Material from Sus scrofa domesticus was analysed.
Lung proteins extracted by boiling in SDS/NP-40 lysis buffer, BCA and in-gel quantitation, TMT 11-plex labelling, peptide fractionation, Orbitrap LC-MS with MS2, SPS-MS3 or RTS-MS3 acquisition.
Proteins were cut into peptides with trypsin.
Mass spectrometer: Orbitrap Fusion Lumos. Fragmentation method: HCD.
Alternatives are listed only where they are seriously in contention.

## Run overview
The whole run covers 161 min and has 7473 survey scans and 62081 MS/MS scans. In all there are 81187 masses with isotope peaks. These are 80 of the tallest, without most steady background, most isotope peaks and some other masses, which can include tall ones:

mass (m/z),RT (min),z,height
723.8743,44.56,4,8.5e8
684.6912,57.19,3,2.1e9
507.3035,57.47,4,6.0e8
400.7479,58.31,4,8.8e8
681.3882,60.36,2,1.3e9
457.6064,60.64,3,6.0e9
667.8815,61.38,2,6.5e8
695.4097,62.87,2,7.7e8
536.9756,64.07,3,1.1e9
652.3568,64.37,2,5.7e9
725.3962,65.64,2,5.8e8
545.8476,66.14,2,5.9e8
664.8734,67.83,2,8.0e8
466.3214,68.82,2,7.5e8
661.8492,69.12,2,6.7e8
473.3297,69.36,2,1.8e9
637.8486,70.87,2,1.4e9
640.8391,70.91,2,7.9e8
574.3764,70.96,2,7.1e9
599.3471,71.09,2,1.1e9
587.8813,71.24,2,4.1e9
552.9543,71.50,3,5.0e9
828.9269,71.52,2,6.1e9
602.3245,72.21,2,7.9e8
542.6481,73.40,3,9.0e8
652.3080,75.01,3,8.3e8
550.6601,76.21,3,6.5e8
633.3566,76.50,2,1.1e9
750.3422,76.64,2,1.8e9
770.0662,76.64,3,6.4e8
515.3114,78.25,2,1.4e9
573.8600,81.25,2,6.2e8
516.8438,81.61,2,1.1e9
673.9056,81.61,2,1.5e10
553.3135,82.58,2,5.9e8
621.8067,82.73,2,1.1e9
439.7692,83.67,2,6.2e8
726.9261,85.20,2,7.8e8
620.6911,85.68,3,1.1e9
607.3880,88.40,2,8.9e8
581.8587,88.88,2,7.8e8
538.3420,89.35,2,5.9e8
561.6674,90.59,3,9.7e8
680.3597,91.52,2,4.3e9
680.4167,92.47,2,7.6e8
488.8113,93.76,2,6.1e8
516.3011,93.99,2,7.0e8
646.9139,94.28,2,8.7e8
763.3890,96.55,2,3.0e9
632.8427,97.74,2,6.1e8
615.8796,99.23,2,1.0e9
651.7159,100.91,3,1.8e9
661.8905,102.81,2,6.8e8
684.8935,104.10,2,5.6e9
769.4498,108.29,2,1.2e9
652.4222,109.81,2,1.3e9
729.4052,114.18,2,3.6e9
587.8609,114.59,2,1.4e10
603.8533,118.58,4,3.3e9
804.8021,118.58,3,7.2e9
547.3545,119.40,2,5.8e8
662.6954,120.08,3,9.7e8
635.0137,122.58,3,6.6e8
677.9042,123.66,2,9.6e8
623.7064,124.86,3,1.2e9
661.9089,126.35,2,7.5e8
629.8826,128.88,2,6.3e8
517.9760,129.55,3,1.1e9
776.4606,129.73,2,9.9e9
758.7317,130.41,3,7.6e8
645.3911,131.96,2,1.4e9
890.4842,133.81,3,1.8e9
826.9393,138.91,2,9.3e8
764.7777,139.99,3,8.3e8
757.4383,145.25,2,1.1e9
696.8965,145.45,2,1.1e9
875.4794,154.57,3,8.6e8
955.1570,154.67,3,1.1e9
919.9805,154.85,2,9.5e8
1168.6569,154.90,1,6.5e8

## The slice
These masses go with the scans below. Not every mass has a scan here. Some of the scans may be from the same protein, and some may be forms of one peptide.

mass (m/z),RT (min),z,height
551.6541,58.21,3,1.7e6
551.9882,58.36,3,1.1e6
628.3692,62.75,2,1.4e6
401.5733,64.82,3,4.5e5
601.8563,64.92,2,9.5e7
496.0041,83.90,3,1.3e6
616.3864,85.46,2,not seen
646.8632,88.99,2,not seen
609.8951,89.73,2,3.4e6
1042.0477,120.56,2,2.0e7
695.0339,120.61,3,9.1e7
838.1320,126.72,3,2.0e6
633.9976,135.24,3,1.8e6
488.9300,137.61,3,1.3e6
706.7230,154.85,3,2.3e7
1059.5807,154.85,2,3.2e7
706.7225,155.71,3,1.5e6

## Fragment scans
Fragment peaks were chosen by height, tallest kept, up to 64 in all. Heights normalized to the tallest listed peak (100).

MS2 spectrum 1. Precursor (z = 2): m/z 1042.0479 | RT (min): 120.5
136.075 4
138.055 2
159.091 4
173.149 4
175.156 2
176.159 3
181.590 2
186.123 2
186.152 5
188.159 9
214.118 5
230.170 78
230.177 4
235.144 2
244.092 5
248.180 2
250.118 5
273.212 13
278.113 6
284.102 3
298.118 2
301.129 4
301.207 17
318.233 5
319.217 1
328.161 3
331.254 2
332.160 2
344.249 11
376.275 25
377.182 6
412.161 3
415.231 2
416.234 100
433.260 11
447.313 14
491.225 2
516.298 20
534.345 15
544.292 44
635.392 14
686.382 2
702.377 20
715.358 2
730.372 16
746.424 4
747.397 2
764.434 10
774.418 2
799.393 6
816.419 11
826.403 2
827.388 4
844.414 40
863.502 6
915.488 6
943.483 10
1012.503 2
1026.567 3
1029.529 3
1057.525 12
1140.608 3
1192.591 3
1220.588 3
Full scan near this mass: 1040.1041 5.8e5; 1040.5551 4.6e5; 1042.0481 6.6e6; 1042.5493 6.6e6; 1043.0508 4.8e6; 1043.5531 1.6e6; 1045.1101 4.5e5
Likeliest peptide: [TMT6plex]-ADQWNVNYVETSAK[TMT6plex] (99%)
Source protein: small monomeric GTPase (RALA, A0A8D0TBS4)
Peak labels: 136.075 (imm. Y) | 159.091 (imm. W) | 186.123 (internal-NV-CO) | 214.118 (internal-NV) | 230.170 (cleaved tag) | 244.092 (internal-DQ) | 250.118 (internal-NY-CO) | 273.212 (a1) | 278.113 (internal-NY) | 301.129 (internal-WN) | 301.207 (b1) | 328.161 (internal-NVN) | 376.275 (y1) | 377.182 (internal-VNY) | 416.234 (b2) | 447.313 (y2) | 491.225 (internal-NVNY) | 516.298 (a3) | 534.345 (y3) | 544.292 (b3) | 635.392 (y4) | 702.377 (a4) | 730.372 (b4) | 746.424 (y5-H2O) | 764.434 (y5) | 816.419 (a5) | 826.403 (b5-H2O) | 827.388 (b5-NH3) | 844.414 (b5) | 863.502 (y6) | 915.488 (a6) | 943.483 (b6) | 1026.567 (y7) | 1029.529 (a7) | 1057.525 (b7) | 1140.608 (y8) | 1192.591 (a8) | 1220.588 (b8)

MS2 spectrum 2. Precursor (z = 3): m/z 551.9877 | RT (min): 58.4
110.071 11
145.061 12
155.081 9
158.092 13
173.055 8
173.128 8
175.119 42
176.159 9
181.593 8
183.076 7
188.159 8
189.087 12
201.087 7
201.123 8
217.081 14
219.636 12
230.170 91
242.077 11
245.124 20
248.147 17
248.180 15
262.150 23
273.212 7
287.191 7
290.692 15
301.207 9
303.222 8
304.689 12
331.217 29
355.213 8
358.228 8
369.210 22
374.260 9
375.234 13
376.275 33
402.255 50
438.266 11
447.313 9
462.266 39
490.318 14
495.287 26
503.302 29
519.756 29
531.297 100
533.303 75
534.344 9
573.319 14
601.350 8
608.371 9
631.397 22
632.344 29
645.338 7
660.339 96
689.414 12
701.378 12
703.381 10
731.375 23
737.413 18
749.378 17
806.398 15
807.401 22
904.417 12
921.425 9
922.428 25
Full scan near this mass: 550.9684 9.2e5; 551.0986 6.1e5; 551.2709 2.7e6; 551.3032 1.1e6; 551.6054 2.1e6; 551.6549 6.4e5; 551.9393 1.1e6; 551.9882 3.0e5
Likeliest peptide: [TMT6plex]-AHGLEVQAQNK[TMT6plex] via the M+1 peak (99%)
Source protein: Disks large homolog 5 (DLG5, A0A480JZF5)
Peak labels: 110.071 (imm. H) | 219.636 (b2++) | 230.170 (cleaved tag) | 248.147 (b3++) | 273.212 (a1) | 301.207 (b1) | 304.689 (b4++) | 369.210 (b5++) | 376.275 (y1) | 438.266 (b2) | 490.318 (y2) | 495.287 (b3) | 573.319 (b9-H2O++) | 601.350 (y3-NH3) | 608.371 (b4) | 689.414 (y4) | 737.413 (b5)

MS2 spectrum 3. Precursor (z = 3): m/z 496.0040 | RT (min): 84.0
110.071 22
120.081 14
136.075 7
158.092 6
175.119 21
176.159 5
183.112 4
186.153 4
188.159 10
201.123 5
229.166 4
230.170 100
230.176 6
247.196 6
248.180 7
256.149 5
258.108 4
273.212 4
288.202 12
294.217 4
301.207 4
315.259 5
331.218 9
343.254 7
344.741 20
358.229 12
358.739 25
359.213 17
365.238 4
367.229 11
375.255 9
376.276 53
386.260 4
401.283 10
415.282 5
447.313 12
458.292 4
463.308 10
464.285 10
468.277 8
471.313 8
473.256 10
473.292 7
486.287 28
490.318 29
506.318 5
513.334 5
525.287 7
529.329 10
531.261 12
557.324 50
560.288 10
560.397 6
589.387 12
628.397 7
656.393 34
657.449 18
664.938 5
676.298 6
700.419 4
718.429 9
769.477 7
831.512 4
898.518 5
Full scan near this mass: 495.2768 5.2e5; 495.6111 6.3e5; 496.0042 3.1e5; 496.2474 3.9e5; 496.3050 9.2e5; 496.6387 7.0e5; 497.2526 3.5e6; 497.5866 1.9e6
Likeliest peptide: [TMT6plex]-K[TMT6plex]EIPLAK[TMT6plex] (95%)
Source protein: DNA replication licensing factor MCM6 (A0A480KT22)
Peak labels: 230.170 (cleaved tag) | 294.217 (b1++) | 358.739 (b2++) | 376.276 (y1) | 415.282 (b3++) | 447.313 (y2) | 560.397 (y3) | 657.449 (y4)

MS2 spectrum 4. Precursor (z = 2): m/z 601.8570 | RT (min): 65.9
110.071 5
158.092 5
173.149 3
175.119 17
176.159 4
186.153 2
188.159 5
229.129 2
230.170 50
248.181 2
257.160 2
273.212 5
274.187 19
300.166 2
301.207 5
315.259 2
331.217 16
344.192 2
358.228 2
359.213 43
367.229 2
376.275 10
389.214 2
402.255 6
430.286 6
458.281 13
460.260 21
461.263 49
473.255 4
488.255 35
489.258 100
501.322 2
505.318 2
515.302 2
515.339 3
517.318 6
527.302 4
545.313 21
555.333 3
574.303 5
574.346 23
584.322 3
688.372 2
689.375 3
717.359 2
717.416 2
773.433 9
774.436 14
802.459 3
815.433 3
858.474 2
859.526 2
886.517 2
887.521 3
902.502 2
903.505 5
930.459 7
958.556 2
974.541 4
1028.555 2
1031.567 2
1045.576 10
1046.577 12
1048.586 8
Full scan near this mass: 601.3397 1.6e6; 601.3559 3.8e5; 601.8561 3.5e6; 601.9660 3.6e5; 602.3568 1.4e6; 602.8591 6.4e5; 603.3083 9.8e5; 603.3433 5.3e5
Likeliest peptide: [TMT6plex]-ATISGGGLAAR (90%)
Source protein: Carbonic anhydrase 4 (CA4, A0A8D1G474)
Peak labels: 158.092 (y1-NH3) | 175.119 (y1) | 229.129 (y2-NH3) | 230.170 (cleaved tag) | 273.212 (a1) | 300.166 (y3-NH3) | 301.207 (b1) | 402.255 (b2) | 515.339 (b3) | 688.372 (y8) | 773.433 (b7) | 886.517 (b8) | 902.502 (y10)

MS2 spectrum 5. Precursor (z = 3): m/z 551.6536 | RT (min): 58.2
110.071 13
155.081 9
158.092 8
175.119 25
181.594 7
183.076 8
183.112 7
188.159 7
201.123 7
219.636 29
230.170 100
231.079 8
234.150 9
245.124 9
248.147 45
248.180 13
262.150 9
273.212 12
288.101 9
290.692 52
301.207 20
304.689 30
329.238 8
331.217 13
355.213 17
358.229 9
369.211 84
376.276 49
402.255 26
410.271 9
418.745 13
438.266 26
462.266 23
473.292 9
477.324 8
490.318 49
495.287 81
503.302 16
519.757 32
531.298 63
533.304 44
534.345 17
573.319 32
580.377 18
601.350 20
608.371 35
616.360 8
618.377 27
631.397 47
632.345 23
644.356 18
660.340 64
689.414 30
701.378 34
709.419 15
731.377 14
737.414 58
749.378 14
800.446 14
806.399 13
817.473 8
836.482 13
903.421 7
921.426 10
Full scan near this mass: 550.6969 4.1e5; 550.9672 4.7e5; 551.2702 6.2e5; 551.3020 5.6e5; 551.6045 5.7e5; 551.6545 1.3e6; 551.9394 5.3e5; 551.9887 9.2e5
Likeliest peptide: [TMT6plex]-AHGLEVQAQNK[TMT6plex] (99%)
Source protein: Disks large homolog 5 (DLG5, A0A480JZF5)
Peak labels: 110.071 (imm. H) | 219.636 (b2++) | 230.170 (cleaved tag) | 248.147 (b3++) | 273.212 (a1) | 301.207 (b1) | 304.689 (b4++) | 369.211 (b5++) | 376.276 (y1) | 410.271 (a2) | 418.745 (b6++) | 438.266 (b2) | 473.292 (y2-NH3) | 490.318 (y2) | 495.287 (b3) | 573.319 (b9-H2O++) | 580.377 (a4) | 601.350 (y3-NH3) | 608.371 (b4) | 618.377 (y3) | 689.414 (y4) | 709.419 (a5) | 737.414 (b5) | 800.446 (y5-NH3) | 817.473 (y5) | 836.482 (b6)
Probably mixed in: [TMT6plex]-GASQAGM[Oxidation]TAPGTK[TMT6plex], charge 3, m/z 550.97; its peaks: 358.229 (b2) | 477.324 (y2) | 534.345 (y3) | 631.397 (y4) | 644.356 (b5) | 701.378 (b6)

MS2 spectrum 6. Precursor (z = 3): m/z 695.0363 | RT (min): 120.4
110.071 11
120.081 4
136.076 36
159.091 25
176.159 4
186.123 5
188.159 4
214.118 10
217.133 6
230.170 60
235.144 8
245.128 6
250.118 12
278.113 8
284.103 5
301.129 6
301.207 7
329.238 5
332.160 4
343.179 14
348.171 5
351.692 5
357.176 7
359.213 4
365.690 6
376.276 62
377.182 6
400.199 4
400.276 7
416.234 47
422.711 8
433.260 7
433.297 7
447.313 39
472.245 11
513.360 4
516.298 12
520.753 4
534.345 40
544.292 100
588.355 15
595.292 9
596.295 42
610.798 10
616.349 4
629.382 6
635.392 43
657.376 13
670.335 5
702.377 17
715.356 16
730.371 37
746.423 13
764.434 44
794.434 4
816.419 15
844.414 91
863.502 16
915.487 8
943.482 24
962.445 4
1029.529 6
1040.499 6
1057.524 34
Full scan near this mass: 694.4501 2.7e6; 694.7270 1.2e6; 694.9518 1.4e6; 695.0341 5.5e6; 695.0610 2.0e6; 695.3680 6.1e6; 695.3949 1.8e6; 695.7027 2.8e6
The same neutral mass as scan 1, in a different charge state and at about the same time. Recurring here: scan 1's b6, b7, y1, y2, y3, y4, y5 and y6.
Likeliest peptide: [TMT6plex]-ADQWNVNYVETSAK[TMT6plex] (99%)
Source protein: small monomeric GTPase (RALA, A0A8D0TBS4)
Peak labels: 136.076 (imm. Y) | 159.091 (imm. W) | 186.123 (internal-NV-CO) | 214.118 (internal-NV) | 230.170 (cleaved tag) | 250.118 (internal-NY-CO) | 278.113 (internal-NY) | 301.129 (internal-WN) | 301.207 (b1) | 376.276 (y1) | 377.182 (internal-VNY) | 400.199 (internal-WNV) | 416.234 (b2) | 447.313 (y2) | 516.298 (a3) | 534.345 (y3) | 544.292 (b3) | 635.392 (y4) | 702.377 (a4) | 730.371 (b4) | 746.423 (y5-H2O) | 764.434 (y5) | 816.419 (a5) | 844.414 (b5) | 863.502 (y6) | 915.487 (a6) | 943.482 (b6) | 1029.529 (a7) | 1040.499 (b7-NH3) | 1057.524 (b7)

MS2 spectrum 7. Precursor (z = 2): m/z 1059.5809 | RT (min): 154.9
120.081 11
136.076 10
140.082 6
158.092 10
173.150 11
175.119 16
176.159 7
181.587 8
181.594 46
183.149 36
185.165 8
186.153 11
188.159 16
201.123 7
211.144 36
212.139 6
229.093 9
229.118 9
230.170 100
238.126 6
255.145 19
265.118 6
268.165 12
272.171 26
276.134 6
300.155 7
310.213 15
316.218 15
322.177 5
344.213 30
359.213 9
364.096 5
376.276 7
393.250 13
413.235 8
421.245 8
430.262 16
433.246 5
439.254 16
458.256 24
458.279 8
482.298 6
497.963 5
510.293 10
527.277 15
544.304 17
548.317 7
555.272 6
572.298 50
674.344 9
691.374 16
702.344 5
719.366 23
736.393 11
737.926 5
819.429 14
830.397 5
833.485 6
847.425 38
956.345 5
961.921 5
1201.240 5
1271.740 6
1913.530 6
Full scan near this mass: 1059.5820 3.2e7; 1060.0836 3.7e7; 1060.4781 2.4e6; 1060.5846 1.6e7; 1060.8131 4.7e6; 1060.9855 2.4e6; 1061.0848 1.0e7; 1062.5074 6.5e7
Likeliest peptide: [TMT6plex]-NNNFQPLVEALTYIPR (99%)
Source protein: Carbonic anhydrase 4 (CA4, A0A8D1G474)
Peak labels: 120.081 (imm. F) | 136.076 (imm. Y) | 158.092 (y1-NH3) | 175.119 (y1) | 230.170 (cleaved tag) | 255.145 (y2-NH3) | 272.171 (y2) | 300.155 (internal-VEA) | 310.213 (internal-PLV) | 316.218 (a1) | 344.213 (b1) | 430.262 (a2) | 439.254 (internal-PLVE) | 458.256 (b2) | 510.293 (internal-PLVEA) | 544.304 (a3) | 548.317 (y4) | 555.272 (b3-NH3) | 572.298 (b3) | 691.374 (a4) | 702.344 (b4-NH3) | 719.366 (b4) | 819.429 (a5) | 830.397 (b5-NH3) | 833.485 (y7) | 847.425 (b5) | 1271.740 (y11)

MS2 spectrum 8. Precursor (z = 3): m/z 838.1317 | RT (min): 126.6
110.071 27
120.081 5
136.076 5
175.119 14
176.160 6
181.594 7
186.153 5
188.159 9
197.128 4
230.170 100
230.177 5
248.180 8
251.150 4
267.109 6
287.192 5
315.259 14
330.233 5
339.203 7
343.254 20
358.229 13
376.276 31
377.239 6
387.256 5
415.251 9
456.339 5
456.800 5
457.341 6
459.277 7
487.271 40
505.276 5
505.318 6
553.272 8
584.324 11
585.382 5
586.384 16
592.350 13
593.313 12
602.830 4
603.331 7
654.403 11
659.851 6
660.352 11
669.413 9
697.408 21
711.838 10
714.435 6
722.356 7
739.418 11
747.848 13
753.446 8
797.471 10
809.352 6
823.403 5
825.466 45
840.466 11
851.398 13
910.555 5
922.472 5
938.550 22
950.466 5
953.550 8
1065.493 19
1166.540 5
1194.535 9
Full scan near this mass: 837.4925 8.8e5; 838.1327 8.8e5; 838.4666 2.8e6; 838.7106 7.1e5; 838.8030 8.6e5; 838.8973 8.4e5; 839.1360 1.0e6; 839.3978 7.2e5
Likeliest peptide: [TMT6plex]-QEPIQLHENQILTFSEK[TMT6plex] (99%)
Source protein: Carbonic anhydrase 4 (CA4, A0A8D1G474)
Peak labels: 110.071 (imm. H) | 120.081 (imm. F) | 230.170 (cleaved tag) | 330.233 (a1) | 339.203 (internal-PIQ) | 358.229 (b1) | 376.276 (y1) | 459.277 (a2) | 487.271 (b2) | 505.318 (y2) | 584.324 (b3) | 592.350 (y3) | 602.830 (b8++) | 659.851 (b9++) | 669.413 (a4) | 697.408 (b4) | 739.418 (y4) | 797.471 (a5) | 825.466 (b5) | 840.466 (y5) | 910.555 (a6) | 938.550 (b6) | 953.550 (y6)

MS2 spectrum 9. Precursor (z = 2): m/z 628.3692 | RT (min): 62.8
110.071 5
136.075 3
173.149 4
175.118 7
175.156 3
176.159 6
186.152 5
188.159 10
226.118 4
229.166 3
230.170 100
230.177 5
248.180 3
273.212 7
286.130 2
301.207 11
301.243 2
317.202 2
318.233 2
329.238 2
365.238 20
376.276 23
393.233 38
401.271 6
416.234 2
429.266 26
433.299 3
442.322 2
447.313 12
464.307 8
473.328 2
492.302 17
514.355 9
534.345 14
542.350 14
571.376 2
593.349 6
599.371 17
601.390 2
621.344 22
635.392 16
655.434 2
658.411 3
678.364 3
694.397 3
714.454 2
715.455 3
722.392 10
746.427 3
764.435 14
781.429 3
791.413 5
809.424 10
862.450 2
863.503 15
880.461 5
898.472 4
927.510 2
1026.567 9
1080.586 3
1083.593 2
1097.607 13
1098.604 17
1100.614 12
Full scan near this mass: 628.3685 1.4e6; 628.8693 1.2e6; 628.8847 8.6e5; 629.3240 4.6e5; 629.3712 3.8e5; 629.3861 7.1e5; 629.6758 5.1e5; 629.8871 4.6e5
Compared with scan 1, the neutral mass is about 827.36 Da lighter. Shared peaks include scan 1's y1, y2, y3, y4, y5 and y6. Moved by the same mass: scan 1's b8 to 393.233 (b1 here).
Likeliest peptide: [TMT6plex]-YVETSAK[TMT6plex] (99%)
Source protein: small monomeric GTPase (RALA, A0A8D0TBS4)
Peak labels: 136.075 (imm. Y) | 230.170 (cleaved tag) | 365.238 (a1) | 376.276 (y1) | 393.233 (b1) | 447.313 (y2) | 464.307 (a2) | 492.302 (b2) | 534.345 (y3) | 593.349 (a3) | 621.344 (b3) | 635.392 (y4) | 694.397 (a4) | 722.392 (b4) | 746.427 (y5-H2O) | 764.435 (y5) | 781.429 (a5) | 791.413 (b5-H2O) | 809.424 (b5) | 862.450 (b6-H2O) | 863.503 (y6) | 880.461 (b6)

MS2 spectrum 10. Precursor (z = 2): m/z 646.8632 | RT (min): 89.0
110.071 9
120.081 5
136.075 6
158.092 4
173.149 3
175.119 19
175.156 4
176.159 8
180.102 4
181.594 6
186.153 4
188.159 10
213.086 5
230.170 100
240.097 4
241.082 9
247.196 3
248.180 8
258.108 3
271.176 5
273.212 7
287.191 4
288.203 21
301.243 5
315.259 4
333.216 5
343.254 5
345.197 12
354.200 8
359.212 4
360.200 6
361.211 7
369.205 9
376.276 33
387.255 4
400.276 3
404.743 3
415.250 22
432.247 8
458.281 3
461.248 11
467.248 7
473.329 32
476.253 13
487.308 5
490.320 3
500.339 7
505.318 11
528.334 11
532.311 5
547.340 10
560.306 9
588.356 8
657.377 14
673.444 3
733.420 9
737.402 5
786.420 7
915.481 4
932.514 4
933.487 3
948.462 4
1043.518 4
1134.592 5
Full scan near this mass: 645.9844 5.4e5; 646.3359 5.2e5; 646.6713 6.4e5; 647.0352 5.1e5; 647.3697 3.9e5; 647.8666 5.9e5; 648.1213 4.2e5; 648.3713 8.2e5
Likeliest peptide: [TMT6plex]-MAQWGNK[TMT6plex] (99%)
Source protein: a variant or close relative of Glutathione S-transferase (A0A4X1TDH8)
Peak labels: 230.170 (cleaved tag) | 333.216 (a1) | 361.211 (b1) | 376.276 (y1) | 432.247 (b2) | 490.320 (y2) | 532.311 (a3) | 547.340 (y3) | 560.306 (b3) | 733.420 (y4) | 915.481 (y6-NH3) | 932.514 (y6)
Probably mixed in: [TMT6plex]-GQIEEQEELM[Oxidation]EK[TMT6plex], charge 3, m/z 646.34; its peaks: 415.250 (b2) | 505.318 (y2) | 528.334 (b3) | 657.377 (b4) | 786.420 (b5) | 1043.518 (b7)

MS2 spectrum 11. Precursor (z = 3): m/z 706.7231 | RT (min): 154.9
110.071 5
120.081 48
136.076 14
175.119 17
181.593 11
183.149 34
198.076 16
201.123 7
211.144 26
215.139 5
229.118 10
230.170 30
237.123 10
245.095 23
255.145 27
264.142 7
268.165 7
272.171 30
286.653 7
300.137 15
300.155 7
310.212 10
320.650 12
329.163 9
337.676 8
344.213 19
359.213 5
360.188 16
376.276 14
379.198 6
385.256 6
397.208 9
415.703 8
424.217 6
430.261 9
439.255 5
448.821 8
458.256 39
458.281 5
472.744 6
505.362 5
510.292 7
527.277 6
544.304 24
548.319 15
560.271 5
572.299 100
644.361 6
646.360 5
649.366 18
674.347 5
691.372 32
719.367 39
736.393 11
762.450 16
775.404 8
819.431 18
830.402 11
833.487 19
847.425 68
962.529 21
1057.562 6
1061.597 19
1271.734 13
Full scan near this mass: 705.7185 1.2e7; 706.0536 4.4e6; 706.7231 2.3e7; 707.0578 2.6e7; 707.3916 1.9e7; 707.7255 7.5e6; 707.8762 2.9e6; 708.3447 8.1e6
Same neutral mass as scan 7, at another charge and at about the same time. Shared peaks include scan 7's b3, b4, b5, y1, y2, y4, y7 and y11.
Likeliest peptide: [TMT6plex]-NNNFQPLVEALTYIPR (99%)
Source protein: Carbonic anhydrase 4 (CA4, A0A8D1G474)
Peak labels: 120.081 (imm. F) | 136.076 (imm. Y) | 175.119 (y1) | 183.149 (internal-PL-CO) | 201.123 (internal-VE-CO) | 211.144 (internal-PL) | 215.139 (internal-LT) | 229.118 (internal-VE) | 230.170 (cleaved tag) | 255.145 (y2-NH3) | 272.171 (y2) | 300.155 (internal-VEA) | 310.212 (internal-PLV) | 344.213 (b1) | 385.256 (y3) | 430.261 (a2) | 439.255 (internal-PLVE) | 458.256 (b2) | 510.292 (internal-PLVEA) | 544.304 (a3) | 548.319 (y4) | 572.299 (b3) | 649.366 (y5) | 691.372 (a4) | 719.367 (b4) | 762.450 (y6) | 819.431 (a5) | 830.402 (b5-NH3) | 833.487 (y7) | 847.425 (b5) | 962.529 (y8) | 1057.562 (b7) | 1061.597 (y9) | 1271.734 (y11)

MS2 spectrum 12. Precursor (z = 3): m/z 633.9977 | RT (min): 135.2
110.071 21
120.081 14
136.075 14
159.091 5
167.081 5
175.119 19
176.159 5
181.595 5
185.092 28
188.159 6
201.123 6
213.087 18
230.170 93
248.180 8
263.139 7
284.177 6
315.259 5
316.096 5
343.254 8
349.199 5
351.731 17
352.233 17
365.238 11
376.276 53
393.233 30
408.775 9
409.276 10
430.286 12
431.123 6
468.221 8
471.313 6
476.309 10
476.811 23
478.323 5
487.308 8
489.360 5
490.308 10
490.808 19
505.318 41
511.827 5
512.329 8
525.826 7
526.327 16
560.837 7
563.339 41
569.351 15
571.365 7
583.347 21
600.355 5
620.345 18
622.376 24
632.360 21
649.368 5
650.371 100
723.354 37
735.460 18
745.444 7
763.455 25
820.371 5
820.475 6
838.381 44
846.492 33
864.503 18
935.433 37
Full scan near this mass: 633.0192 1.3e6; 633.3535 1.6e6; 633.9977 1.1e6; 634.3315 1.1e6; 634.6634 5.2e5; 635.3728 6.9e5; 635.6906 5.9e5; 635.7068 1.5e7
Likeliest peptide: [TMT6plex]-YLGSLTTPDCDEK[TMT6plex] (99%)
Source protein: Carbonic anhydrase 4 (CA4, A0A8D1G474)
Peak labels: 136.075 (imm. Y) | 185.092 (internal-PD-CO) | 201.123 (internal-SL) | 213.087 (internal-PD) | 230.170 (cleaved tag) | 316.096 (internal-PDC) | 365.238 (a1) | 376.276 (y1) | 393.233 (b1) | 431.123 (internal-PDCD) | 468.221 (y6++) | 478.323 (a2) | 487.308 (y2-H2O) | 505.318 (y2) | 563.339 (b3) | 620.345 (y3) | 622.376 (a4) | 632.360 (b4-H2O) | 650.371 (b4) | 723.354 (y4) | 735.460 (a5) | 745.444 (b5-H2O) | 763.455 (b5) | 820.371 (y5-H2O) | 838.381 (y5) | 846.492 (b6-H2O) | 864.503 (b6) | 935.433 (y6)

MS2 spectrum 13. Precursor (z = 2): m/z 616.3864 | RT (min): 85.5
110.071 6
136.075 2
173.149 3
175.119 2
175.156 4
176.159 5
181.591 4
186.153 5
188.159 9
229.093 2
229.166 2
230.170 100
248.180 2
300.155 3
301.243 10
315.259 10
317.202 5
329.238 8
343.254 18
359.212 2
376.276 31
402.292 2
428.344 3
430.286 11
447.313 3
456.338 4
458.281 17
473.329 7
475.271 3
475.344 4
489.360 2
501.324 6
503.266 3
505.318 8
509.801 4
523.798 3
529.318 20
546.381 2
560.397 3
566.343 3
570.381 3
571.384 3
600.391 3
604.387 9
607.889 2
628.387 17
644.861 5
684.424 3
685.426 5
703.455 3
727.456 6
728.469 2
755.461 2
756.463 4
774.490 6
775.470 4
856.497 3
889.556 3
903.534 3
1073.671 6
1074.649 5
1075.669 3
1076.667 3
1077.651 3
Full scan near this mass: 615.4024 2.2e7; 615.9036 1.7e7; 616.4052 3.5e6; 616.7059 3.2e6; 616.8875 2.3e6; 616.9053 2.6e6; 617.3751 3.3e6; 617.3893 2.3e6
Likeliest peptide: [TMT6plex]-VEAVVEK[TMT6plex] (99%)
Source protein: Bifunctional polynucleotide phosphatase/kinase (PNKP, A0A8D0V3H8)
Peak labels: 230.170 (cleaved tag) | 300.155 (internal-EAV) | 301.243 (a1) | 329.238 (b1) | 376.276 (y1) | 430.286 (a2) | 458.281 (b2) | 501.324 (a3) | 505.318 (y2) | 529.318 (b3) | 600.391 (a4) | 604.387 (y3) | 628.387 (b4) | 703.455 (y4) | 727.456 (b5) | 774.490 (y5) | 856.497 (b6) | 903.534 (y6)
Probably mixed in: [TMT6plex]-LINNAVK[TMT6plex], charge 2, m/z 615.40; its peaks: 456.338 (b2) | 475.344 (y2) | 546.381 (y3) | 570.381 (b3) | 684.424 (b4) | 755.461 (b5)

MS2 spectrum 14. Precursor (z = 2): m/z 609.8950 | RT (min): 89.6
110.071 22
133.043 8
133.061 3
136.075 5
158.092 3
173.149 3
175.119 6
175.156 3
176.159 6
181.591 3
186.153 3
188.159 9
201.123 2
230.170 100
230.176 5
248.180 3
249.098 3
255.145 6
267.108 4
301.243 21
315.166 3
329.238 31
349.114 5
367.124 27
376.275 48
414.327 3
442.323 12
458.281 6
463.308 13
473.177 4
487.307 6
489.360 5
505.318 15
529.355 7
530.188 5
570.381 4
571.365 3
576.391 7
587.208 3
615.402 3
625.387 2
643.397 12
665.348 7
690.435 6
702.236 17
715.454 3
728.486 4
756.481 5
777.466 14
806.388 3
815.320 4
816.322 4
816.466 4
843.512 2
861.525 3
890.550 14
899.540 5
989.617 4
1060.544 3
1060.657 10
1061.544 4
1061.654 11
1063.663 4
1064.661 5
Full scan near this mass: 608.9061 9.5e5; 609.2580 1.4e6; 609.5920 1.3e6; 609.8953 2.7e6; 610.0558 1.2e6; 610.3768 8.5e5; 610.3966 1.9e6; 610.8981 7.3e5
Likeliest peptide: [TMT6plex]-VISNLSK[TMT6plex] (99%)
Source protein: Tuftelin-interacting protein 11 (TFIP11, Q06AK6)
Peak labels: 230.170 (cleaved tag) | 301.243 (a1) | 315.166 (internal-ISN) | 329.238 (b1) | 376.275 (y1) | 414.327 (a2) | 442.323 (b2) | 463.308 (y2) | 529.355 (b3) | 576.391 (y3) | 615.402 (a4) | 625.387 (b4-H2O) | 643.397 (b4) | 690.435 (y4) | 728.486 (a5) | 756.481 (b5) | 777.466 (y5) | 843.512 (b6) | 890.550 (y6)

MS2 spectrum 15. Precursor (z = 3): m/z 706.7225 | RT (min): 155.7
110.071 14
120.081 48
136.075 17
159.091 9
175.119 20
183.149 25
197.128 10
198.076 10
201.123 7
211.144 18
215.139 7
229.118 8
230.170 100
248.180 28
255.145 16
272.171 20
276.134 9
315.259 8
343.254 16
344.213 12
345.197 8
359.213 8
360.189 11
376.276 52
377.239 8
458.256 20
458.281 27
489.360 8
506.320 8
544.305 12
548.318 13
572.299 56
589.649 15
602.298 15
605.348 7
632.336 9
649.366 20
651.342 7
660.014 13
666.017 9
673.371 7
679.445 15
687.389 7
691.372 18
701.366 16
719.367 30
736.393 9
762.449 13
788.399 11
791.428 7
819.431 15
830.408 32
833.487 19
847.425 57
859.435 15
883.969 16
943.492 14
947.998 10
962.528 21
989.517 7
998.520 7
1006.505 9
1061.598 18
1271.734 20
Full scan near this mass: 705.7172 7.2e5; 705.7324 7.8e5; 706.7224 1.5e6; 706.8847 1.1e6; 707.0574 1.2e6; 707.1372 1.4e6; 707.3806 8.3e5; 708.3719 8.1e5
The same neutral mass as scan 7, in a different charge state. Recurring here: that scan's b3, b4, b5, y1, y2, y4, y7 and y11.
Likeliest peptide: [TMT6plex]-NNNFQPLVEALTYIPR (99%)
Source protein: Carbonic anhydrase 4 (CA4, A0A8D1G474)
Peak labels: 120.081 (imm. F) | 136.075 (imm. Y) | 175.119 (y1) | 183.149 (internal-PL-CO) | 197.128 (internal-LT-H2O) | 201.123 (internal-VE-CO) | 211.144 (internal-PL) | 215.139 (internal-LT) | 229.118 (internal-VE) | 230.170 (cleaved tag) | 255.145 (y2-NH3) | 272.171 (y2) | 276.134 (internal-FQ) | 344.213 (b1) | 458.256 (b2) | 544.305 (a3) | 548.318 (y4) | 572.299 (b3) | 632.336 (y5-NH3) | 649.366 (y5) | 691.372 (a4) | 719.367 (b4) | 762.449 (y6) | 819.431 (a5) | 833.487 (y7) | 847.425 (b5) | 962.528 (y8) | 1061.598 (y9) | 1271.734 (y11)

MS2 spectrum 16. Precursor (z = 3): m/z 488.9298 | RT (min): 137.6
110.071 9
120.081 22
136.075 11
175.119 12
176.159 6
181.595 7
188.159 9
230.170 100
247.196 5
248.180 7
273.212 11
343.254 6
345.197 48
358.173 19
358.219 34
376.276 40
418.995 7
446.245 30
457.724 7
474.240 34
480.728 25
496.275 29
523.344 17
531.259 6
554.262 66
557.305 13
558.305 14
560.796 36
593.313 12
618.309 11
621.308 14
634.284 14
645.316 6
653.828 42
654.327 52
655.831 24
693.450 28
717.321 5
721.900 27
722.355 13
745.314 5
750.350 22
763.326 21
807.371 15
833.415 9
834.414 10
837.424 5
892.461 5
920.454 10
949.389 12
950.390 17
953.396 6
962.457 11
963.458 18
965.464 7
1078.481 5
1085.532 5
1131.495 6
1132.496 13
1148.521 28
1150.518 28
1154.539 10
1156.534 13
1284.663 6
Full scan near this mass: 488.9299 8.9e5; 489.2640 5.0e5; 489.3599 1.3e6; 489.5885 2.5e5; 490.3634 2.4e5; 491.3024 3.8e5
Likeliest peptide: [TMT6plex]-EDFFSSFK[TMT6plex] (35%)
Source protein: Membrane spanning 4-domains A2 (MS4A2, A0A8D1EKM4), if the peptide is right
Peak labels: 120.081 (imm. F) | 230.170 (cleaved tag) | 376.276 (y1) | 446.245 (a2) | 474.240 (b2) | 496.275 (y6++) | 523.344 (y2) | 593.313 (a3) | 621.308 (b3)

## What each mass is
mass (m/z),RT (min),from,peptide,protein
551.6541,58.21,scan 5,[TMT6plex]-AHGLEVQAQNK[TMT6plex],DLG5
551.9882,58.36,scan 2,[TMT6plex]-AHGLEVQAQNK[TMT6plex] via the M+1 peak,DLG5
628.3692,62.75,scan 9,[TMT6plex]-YVETSAK[TMT6plex],RALA
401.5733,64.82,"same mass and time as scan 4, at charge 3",[TMT6plex]-ATISGGGLAAR,CA4
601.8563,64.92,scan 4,[TMT6plex]-ATISGGGLAAR,CA4
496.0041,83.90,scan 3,[TMT6plex]-K[TMT6plex]EIPLAK[TMT6plex],DNA replication licensing factor MCM6 (A0A480KT22)
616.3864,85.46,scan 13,[TMT6plex]-VEAVVEK[TMT6plex],PNKP
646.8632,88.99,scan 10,[TMT6plex]-MAQWGNK[TMT6plex],a variant or close relative of Glutathione S-transferase (A0A4X1TDH8)
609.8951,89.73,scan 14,[TMT6plex]-VISNLSK[TMT6plex],TFIP11
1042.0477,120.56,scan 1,[TMT6plex]-ADQWNVNYVETSAK[TMT6plex],RALA
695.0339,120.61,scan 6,[TMT6plex]-ADQWNVNYVETSAK[TMT6plex],RALA
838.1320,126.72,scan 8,[TMT6plex]-QEPIQLHENQILTFSEK[TMT6plex],CA4
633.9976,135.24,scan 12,[TMT6plex]-YLGSLTTPDCDEK[TMT6plex],CA4
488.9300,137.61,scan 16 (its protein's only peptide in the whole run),[TMT6plex]-EDFFSSFK[TMT6plex] (only a guess),"MS4A2, if the peptide is right (rests on one peptide)"
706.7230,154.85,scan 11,[TMT6plex]-NNNFQPLVEALTYIPR,CA4
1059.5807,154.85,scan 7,[TMT6plex]-NNNFQPLVEALTYIPR,CA4
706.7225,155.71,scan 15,[TMT6plex]-NNNFQPLVEALTYIPR,CA4

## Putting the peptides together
- Scans 1, 6 and 9: 2 peptides of small monomeric GTPase (RALA, A0A8D0TBS4). These scans cover residues 146-159 of its 206 residues.
- Scans 4, 7, 8, 11, 12 and 15: 4 peptides of Carbonic anhydrase 4 (CA4, A0A8D1G474). These scans cover residues 98-108, 256-271, 300-312 and 319-335 of its 392 residues.